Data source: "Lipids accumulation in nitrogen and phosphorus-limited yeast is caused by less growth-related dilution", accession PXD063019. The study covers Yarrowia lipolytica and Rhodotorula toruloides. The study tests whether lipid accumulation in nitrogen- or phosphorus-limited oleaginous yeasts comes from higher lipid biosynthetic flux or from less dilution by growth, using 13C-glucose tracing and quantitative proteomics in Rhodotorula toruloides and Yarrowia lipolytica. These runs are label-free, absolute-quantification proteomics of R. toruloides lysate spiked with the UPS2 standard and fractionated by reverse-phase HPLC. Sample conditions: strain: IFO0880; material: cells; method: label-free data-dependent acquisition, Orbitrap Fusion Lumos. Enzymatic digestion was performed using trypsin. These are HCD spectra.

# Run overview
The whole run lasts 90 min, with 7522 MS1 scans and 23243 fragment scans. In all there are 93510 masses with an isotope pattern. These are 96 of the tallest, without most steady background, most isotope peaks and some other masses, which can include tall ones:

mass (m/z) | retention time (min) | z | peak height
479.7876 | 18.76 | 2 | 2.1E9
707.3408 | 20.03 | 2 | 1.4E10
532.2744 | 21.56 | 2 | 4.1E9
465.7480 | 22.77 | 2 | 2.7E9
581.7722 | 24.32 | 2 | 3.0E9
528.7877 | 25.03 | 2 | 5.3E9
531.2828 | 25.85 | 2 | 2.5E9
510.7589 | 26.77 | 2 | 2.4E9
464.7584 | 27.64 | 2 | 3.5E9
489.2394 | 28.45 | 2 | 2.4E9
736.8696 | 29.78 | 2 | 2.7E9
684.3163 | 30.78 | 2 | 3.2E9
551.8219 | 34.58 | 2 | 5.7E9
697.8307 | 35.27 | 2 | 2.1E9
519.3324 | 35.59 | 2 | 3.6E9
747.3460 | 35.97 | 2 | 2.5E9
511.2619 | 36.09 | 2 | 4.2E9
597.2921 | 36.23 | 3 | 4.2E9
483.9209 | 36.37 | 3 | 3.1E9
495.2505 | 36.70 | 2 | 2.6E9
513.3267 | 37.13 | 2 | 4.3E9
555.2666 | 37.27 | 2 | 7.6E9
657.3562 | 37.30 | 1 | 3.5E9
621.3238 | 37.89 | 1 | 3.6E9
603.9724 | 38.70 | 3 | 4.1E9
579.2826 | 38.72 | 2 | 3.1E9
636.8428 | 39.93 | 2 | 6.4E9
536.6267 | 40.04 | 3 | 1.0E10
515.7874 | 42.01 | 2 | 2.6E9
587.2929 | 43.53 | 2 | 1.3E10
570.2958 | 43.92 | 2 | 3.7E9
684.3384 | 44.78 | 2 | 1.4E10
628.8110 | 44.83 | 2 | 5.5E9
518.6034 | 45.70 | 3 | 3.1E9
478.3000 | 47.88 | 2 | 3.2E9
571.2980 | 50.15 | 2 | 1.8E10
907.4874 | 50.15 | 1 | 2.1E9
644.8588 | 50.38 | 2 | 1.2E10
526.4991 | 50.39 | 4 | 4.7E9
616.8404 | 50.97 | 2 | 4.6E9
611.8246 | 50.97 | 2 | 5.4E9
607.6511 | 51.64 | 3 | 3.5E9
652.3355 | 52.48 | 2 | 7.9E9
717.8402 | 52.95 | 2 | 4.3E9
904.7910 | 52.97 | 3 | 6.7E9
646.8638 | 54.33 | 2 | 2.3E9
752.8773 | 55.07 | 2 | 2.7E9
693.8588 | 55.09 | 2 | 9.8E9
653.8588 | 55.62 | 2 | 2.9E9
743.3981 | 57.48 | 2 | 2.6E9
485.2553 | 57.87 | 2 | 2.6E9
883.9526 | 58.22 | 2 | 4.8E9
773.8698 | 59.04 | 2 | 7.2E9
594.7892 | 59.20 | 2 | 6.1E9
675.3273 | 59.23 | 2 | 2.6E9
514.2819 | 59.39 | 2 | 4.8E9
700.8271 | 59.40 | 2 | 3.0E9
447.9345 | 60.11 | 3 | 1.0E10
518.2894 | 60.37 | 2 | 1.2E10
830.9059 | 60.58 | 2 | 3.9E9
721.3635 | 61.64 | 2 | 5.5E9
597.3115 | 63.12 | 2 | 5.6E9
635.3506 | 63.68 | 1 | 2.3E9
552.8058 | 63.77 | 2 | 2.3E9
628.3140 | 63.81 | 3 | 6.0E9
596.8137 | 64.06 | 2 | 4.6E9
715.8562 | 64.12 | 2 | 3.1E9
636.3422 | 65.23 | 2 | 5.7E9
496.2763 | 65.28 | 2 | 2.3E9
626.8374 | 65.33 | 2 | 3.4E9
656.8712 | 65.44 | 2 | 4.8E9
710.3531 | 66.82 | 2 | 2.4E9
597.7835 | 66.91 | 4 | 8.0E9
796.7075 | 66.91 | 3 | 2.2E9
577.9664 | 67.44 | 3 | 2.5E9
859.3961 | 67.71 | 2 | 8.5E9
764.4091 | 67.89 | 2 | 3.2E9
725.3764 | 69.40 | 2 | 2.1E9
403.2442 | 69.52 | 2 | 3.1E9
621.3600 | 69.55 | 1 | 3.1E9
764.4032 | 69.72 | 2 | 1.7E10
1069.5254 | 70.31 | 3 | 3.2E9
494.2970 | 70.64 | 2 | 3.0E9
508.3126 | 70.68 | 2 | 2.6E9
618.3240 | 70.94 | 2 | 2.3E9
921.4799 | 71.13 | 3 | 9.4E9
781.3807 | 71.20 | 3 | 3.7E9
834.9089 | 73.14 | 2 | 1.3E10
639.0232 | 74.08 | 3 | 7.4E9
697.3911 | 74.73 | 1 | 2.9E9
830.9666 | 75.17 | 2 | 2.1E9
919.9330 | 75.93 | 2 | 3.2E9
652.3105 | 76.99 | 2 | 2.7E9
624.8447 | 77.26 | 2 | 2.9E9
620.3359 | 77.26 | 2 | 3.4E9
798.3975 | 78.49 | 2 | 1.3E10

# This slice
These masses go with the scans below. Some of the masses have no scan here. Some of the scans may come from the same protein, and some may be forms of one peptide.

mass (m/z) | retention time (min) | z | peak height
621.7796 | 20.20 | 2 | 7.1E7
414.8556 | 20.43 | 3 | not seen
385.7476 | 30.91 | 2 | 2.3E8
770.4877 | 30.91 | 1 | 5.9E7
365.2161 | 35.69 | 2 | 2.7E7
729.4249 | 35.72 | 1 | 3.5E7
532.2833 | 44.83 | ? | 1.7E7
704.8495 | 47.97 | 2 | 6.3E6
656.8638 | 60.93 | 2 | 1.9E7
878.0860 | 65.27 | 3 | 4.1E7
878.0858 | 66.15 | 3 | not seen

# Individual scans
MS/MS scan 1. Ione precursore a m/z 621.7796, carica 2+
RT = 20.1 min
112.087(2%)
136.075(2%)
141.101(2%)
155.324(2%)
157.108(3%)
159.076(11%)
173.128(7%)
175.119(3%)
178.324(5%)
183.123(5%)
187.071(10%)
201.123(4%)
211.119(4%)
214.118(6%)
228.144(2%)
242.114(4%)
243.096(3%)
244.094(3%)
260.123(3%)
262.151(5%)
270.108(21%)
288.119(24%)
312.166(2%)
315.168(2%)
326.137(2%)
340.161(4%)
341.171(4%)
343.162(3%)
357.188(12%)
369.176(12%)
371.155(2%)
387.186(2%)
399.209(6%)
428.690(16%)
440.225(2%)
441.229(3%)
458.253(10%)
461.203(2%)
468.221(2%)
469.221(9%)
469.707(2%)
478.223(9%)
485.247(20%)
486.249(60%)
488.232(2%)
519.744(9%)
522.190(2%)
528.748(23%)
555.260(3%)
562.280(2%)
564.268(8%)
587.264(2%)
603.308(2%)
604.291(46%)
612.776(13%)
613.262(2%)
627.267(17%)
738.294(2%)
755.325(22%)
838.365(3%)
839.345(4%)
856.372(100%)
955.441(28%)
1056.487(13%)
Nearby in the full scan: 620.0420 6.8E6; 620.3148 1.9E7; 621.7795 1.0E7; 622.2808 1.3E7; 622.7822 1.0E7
Matched peaks: y1 +R at 175.119 | y2 +S at 262.151 | y3 +H at 399.209 | y4 +C[+125.0477] at 627.267 | y5 +Q at 755.325 | y6 +T at 856.372 | y6^2 at 428.690 | y7 +V at 955.441 | y7^2 at 478.223 | y8 +T at 1056.487 | y8^2 at 528.748 | y9^2 +A at 564.268 | b2 +DA at 187.071 | b3 +T at 288.119 | b4 +V at 387.186 | b5 +T at 488.232 | y1-H2O at 157.108 | y5-NH3 at 738.294 | y6-H2O at 838.365 | y6-NH3 at 839.345 | y7-H2O^2 at 469.221 | y7-NH3^2 at 469.707 | y8-H2O^2 at 519.744 | y9-H2O^2 at 555.260 | b3-H2O at 270.108 | b4-H2O at 369.176 | a2 at 159.076 | a3 at 260.123 | precursor-H2O^2 at 612.776 | precursor-NH3^2 at 613.262 | internal-TV-CO at 173.128 | internal-TV at 201.123 | imm(R-NH3) at 112.087
Peptide: DATVTQC[+125.0477]HSR
Probability correct: 99%
Source protein: C-1-tetrahydrofolate synthase, cytoplasmic (AAT19DRAFT_15366, A0A2T0A717)

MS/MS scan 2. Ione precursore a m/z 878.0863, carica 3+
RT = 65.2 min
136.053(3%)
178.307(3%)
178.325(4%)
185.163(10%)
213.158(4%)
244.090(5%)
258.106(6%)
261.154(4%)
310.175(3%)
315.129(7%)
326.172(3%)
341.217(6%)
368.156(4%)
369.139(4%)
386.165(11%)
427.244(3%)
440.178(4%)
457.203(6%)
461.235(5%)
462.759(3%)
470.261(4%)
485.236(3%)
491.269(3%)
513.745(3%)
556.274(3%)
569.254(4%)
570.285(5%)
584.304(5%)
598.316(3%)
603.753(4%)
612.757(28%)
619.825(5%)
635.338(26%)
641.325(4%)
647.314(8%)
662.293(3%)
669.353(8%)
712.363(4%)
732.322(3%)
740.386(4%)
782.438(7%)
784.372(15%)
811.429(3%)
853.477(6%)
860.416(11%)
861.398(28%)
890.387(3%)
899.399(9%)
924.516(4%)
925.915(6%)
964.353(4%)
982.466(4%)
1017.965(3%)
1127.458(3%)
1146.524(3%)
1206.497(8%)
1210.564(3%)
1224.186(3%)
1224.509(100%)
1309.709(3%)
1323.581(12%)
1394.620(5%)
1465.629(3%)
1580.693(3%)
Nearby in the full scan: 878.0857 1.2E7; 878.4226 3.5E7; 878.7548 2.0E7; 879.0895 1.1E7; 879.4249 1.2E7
Matched peaks: y3 +GGK at 261.154 | y5 +AE at 461.235 | y6 +W at 647.314 | y7 +H at 784.372 | y8 +N[+0.9840] at 899.399 | y9 +C[+125.0477] at 1127.458 | y10 +P at 1224.509 | y10^2 at 612.757 | y11 +V at 1323.581 | y11^2 at 662.293 | y12 +A at 1394.620 | y13 +A at 1465.629 | y14 +D at 1580.693 | y17^2 +AGA at 890.387 | y18^2 +A at 925.915 | y19^2 +L at 982.466 | y20^2 +A at 1017.965 | y22^2 +EQ at 1146.524 | y23^2 +Q at 1210.564 | b2 +LV at 213.158 | b3 +Q at 341.217 | b4 +E at 470.261 | b5 +Q at 598.316 | b6 +A at 669.353 | b7 +L at 782.438 | b8 +A at 853.477 | b9 +A at 924.516 | y10-H2O at 1206.497 | y10-H2O^2 at 603.753 | a2 at 185.163 | internal-GAD at 244.090 | internal-QE at 258.106 | internal-AGAD at 315.129 | internal-QEQ-H2O at 368.156 | internal-QEQ at 386.165 | internal-QEQA at 457.203 | internal-VQEQ at 485.236
Peptide: LVQEQALAAGADAAVPC[+125.0477]N[+0.9840]HWAEGGK
Probability correct: 99%
Source protein: C-1-tetrahydrofolate synthase, cytoplasmic (AAT19DRAFT_15366, A0A2T0A717)

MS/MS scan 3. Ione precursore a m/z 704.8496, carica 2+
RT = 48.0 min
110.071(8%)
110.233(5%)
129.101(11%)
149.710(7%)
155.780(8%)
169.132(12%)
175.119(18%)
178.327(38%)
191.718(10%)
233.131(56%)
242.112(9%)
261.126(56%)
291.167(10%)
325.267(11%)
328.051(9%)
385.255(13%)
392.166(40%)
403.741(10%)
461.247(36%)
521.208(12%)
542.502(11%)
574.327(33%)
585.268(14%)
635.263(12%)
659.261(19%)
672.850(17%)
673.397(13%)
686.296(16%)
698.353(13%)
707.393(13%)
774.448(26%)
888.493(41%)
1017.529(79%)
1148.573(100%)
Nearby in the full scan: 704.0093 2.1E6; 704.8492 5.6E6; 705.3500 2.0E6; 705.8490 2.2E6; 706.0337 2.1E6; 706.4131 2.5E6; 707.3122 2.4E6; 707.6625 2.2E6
Matched peaks: y1 +R at 175.119 | y4 +SAQ at 461.247 | y5 +L at 574.327 | y6 +V at 673.397 | y7 +T at 774.448 | y8 +N at 888.493 | y9 +E at 1017.529 | y10 +M at 1148.573 | b2 +M[+15.9949]L at 261.126 | b3 +M at 392.166 | b4 +E at 521.208 | a2 at 233.131 | precursor-CH4SO^2 at 672.850
Peptide: M[+15.9949]LMENTVLSAQR
Probability correct: 99%
Source protein: C-1-tetrahydrofolate synthase, cytoplasmic (AAT19DRAFT_15366, A0A2T0A717)

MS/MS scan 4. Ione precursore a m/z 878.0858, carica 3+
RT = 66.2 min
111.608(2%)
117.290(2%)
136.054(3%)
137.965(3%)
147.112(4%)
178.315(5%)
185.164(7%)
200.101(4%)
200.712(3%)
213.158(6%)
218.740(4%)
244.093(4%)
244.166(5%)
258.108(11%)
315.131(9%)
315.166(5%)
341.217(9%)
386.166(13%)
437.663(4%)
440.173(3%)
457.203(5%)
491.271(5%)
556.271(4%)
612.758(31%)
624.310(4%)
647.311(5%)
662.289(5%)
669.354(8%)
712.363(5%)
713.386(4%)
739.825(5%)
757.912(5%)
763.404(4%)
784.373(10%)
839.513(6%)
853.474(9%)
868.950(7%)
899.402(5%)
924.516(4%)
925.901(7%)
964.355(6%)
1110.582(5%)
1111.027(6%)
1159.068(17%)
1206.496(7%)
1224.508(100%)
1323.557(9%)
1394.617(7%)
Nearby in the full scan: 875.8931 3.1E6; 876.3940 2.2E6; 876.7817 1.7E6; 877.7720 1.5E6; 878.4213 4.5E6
Same precursor as scan 2. Shared peaks include scan 2's y7, y8, y10, y10^2, y11, y11^2, y12 and y18^2.
Matched peaks: y1 +K at 147.112 | y6 at 647.311 | y7 +H at 784.373 | y8 +N[+0.9840] at 899.402 | y10 +PC[+125.0477] at 1224.508 | y10^2 at 612.758 | y11 +V at 1323.557 | y11^2 at 662.289 | y12 +A at 1394.617 | y18^2 at 925.901 | b2 +LV at 213.158 | b3 +Q at 341.217 | b6 +EQA at 669.354 | b8 +LA at 853.474 | b9 +A at 924.516 | y10-H2O at 1206.496 | a2 at 185.164 | internal-QA at 200.101 | internal-GAD at 244.093 | internal-QE at 258.108 | internal-AGAD at 315.131 | internal-QEQ at 386.166 | internal-QEQA at 457.203
Peptide: LVQEQALAAGADAAVPC[+125.0477]N[+0.9840]HWAEGGK
Probability correct: 98%
Source protein: C-1-tetrahydrofolate synthase, cytoplasmic (AAT19DRAFT_15366, A0A2T0A717)

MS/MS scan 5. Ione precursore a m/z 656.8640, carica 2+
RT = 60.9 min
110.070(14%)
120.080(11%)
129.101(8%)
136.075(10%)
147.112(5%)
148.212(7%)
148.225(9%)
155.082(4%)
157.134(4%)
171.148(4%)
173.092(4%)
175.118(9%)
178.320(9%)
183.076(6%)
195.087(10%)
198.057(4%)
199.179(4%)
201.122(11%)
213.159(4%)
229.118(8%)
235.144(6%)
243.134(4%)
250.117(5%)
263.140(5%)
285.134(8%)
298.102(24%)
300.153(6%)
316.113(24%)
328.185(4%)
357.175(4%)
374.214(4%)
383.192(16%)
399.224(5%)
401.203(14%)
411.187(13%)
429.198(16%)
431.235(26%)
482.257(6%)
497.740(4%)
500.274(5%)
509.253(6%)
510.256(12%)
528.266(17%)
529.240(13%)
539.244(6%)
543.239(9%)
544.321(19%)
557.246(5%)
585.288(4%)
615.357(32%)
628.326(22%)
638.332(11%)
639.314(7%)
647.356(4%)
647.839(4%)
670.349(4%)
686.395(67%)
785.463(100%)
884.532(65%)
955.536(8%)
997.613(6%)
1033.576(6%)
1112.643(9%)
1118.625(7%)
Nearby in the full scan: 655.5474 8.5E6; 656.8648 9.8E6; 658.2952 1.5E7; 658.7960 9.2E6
Matched peaks: y1 +R at 175.118 | y3 +QA at 374.214 | y4 +G at 431.235 | y5 +I at 544.321 | y6 +A at 615.357 | y7 +A at 686.395 | y8 +V at 785.463 | y9 +V at 884.532 | y10 +I at 997.613 | y11 +D at 1112.643 | b3 +Q[+0.9840]AD at 316.113 | b4 +I at 429.198 | b5 +V at 528.266 | b2-H2O at 183.076 | b3-H2O at 298.102 | b4-H2O at 411.187 | b5-H2O at 510.256 | a2 at 173.092 | a4 at 401.203 | a5 at 500.274 | internal-DI-CO at 201.122 | internal-IV at 213.159 | internal-DI at 229.118 | internal-ADI at 300.153 | internal-DIV at 328.185 | internal-ADIV at 399.224
Peptide: Q[+0.9840]ADIVVAAIGQAR
Probability correct: 99%
Source protein: C-1-tetrahydrofolate synthase, cytoplasmic (AAT19DRAFT_15366, A0A2T0A717)

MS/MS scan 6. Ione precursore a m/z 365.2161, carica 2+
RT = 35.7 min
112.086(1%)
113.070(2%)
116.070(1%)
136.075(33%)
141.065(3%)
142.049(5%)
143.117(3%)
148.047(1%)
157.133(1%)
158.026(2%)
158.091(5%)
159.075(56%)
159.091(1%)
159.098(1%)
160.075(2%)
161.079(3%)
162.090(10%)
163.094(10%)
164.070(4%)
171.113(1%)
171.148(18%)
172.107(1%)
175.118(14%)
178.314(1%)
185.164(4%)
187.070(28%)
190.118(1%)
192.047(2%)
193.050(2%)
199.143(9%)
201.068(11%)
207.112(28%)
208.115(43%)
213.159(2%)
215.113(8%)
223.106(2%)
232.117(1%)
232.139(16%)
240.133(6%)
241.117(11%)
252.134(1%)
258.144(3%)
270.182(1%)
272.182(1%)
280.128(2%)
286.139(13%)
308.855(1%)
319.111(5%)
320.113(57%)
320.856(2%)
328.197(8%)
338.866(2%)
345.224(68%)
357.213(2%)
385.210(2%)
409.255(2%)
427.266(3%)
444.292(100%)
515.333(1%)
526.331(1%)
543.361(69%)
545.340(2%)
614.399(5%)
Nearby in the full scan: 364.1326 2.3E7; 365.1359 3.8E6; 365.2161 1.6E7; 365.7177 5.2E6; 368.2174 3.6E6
Matched peaks: y1 +R at 175.118 | y2 +G at 232.139 | y3 +L at 345.224 | y4 +V at 444.292 | y5 +V at 543.361 | y5^2 at 272.182 | y6 +A at 614.399 | b2 +N[+0.9840]A at 187.070 | b3 +V at 286.139 | b4 +V at 385.210 | y1-NH3 at 158.091 | y2-NH3 at 215.113 | y3-NH3 at 328.197 | y4-NH3 at 427.266 | y5-NH3 at 526.331 | a2 at 159.075 | a3 at 258.144 | a4 at 357.213 | internal-AV-CO at 143.117 | internal-AV at 171.113 | internal-VV-CO at 171.148 | internal-VL-CO at 185.164 | internal-VV at 199.143 | internal-VL at 213.159 | internal-AVV at 270.182 | imm(R-NH3) at 112.086
Peptide: N[+0.9840]AVVLGR
Probability correct: 98%
Source protein: C-1-tetrahydrofolate synthase, cytoplasmic (AAT19DRAFT_15366, A0A2T0A717)

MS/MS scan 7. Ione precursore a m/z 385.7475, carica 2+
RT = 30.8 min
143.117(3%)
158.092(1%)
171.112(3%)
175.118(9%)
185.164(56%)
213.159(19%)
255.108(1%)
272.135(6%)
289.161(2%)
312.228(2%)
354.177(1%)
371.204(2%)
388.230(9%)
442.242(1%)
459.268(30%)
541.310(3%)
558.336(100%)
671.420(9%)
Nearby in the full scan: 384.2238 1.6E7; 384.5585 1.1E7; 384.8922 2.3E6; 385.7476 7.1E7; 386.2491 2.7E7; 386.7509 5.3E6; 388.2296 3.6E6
Matched peaks: y1 +R at 175.118 | y2 +N at 289.161 | y3 +V at 388.230 | y4 +A at 459.268 | y5 +V at 558.336 | y6 +I at 671.420 | b2 +VI at 213.159 | b3 +V at 312.228 | y1-NH3 at 158.092 | y2-NH3 at 272.135 | y3-NH3 at 371.204 | y4-NH3 at 442.242 | y5-NH3 at 541.310 | a2 at 185.164 | internal-VA-CO at 143.117 | internal-VA at 171.112
Peptide: VIVAVNR
Probability correct: 99%
Source protein: C-1-tetrahydrofolate synthase, cytoplasmic (AAT19DRAFT_15366, A0A2T0A717)

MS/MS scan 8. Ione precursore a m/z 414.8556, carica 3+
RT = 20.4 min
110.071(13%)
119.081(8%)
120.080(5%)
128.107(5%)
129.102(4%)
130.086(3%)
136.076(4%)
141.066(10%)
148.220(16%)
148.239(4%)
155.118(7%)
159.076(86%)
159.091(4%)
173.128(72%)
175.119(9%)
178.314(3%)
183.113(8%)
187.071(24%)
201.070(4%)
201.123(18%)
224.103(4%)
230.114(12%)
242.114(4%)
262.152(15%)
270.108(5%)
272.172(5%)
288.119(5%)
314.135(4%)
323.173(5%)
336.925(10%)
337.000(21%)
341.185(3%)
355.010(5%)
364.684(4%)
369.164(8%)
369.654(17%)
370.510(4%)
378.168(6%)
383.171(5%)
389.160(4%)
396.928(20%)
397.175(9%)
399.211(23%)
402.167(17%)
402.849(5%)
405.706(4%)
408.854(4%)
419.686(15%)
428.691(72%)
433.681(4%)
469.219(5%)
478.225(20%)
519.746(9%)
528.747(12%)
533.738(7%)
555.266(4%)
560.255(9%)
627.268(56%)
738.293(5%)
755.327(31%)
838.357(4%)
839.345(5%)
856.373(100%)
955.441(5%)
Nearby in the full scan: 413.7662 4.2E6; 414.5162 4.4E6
The same neutral mass as scan 1, at another charge and at about the same time. Shared peaks include that scan's y3, y4, y5, y6, y6^2, y7, y7^2 and y8^2.
Matched peaks: y1 +R at 175.119 | y2 +S at 262.152 | y3 +H at 399.211 | y4 +C[+125.0477] at 627.268 | y4^2 at 314.135 | y5 +Q at 755.327 | y5^2 at 378.168 | y6 +T at 856.373 | y6^2 at 428.691 | y7 +V at 955.441 | y7^2 at 478.225 | y8^2 +T at 528.747 | b2 +DA at 187.071 | b3 +T at 288.119 | y5-NH3 at 738.293 | y5-H2O^2 at 369.164 | y5-NH3^2 at 369.654 | y6-H2O at 838.357 | y6-NH3 at 839.345 | y6-H2O^2 at 419.686 | y7-H2O^2 at 469.219 | y8-H2O^2 at 519.746 | y9-H2O^2 at 555.266 | b3-H2O at 270.108 | a2 at 159.076 | precursor-H2O^3 at 408.854 | internal-TV-CO at 173.128 | internal-TV-H2O at 183.113 | internal-TV at 201.123 | internal-TQ at 230.114 | imm(H) at 110.071
Peptide: DATVTQC[+125.0477]HSR
Probability correct: 99%
Source protein: C-1-tetrahydrofolate synthase, cytoplasmic (AAT19DRAFT_15366, A0A2T0A717)

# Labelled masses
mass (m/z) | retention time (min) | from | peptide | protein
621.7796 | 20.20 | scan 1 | DATVTQC[+125.0477]HSR | C-1-tetrahydrofolate synthase, cytoplasmic (A0A2T0A717)
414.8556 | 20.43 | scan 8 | DATVTQC[+125.0477]HSR | C-1-tetrahydrofolate synthase, cytoplasmic (A0A2T0A717)
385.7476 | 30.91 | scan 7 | VIVAVNR | C-1-tetrahydrofolate synthase, cytoplasmic (A0A2T0A717)
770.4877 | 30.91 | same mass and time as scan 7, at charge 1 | VIVAVNR | C-1-tetrahydrofolate synthase, cytoplasmic (A0A2T0A717)
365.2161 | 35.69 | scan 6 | N[+0.9840]AVVLGR | C-1-tetrahydrofolate synthase, cytoplasmic (A0A2T0A717)
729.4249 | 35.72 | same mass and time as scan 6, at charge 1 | N[+0.9840]AVVLGR | C-1-tetrahydrofolate synthase, cytoplasmic (A0A2T0A717)
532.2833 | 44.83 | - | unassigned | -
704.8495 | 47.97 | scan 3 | M[+15.9949]LMENTVLSAQR | C-1-tetrahydrofolate synthase, cytoplasmic (A0A2T0A717)
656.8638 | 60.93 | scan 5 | Q[+0.9840]ADIVVAAIGQAR | C-1-tetrahydrofolate synthase, cytoplasmic (A0A2T0A717)
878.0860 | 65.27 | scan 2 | LVQEQALAAGADAAVPC[+125.0477]N[+0.9840]HWAEGGK | C-1-tetrahydrofolate synthase, cytoplasmic (A0A2T0A717)
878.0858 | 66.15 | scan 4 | LVQEQALAAGADAAVPC[+125.0477]N[+0.9840]HWAEGGK | C-1-tetrahydrofolate synthase, cytoplasmic (A0A2T0A717)

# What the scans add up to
- Scans 1, 2, 3, 4, 5, 6, 7 and 8: 6 peptides of C-1-tetrahydrofolate synthase, cytoplasmic (AAT19DRAFT_15366, A0A2T0A717). These scans cover residues 237-243, 259-268, 278-290, 352-363, 828-834 and 845-869 of its 1010 residues.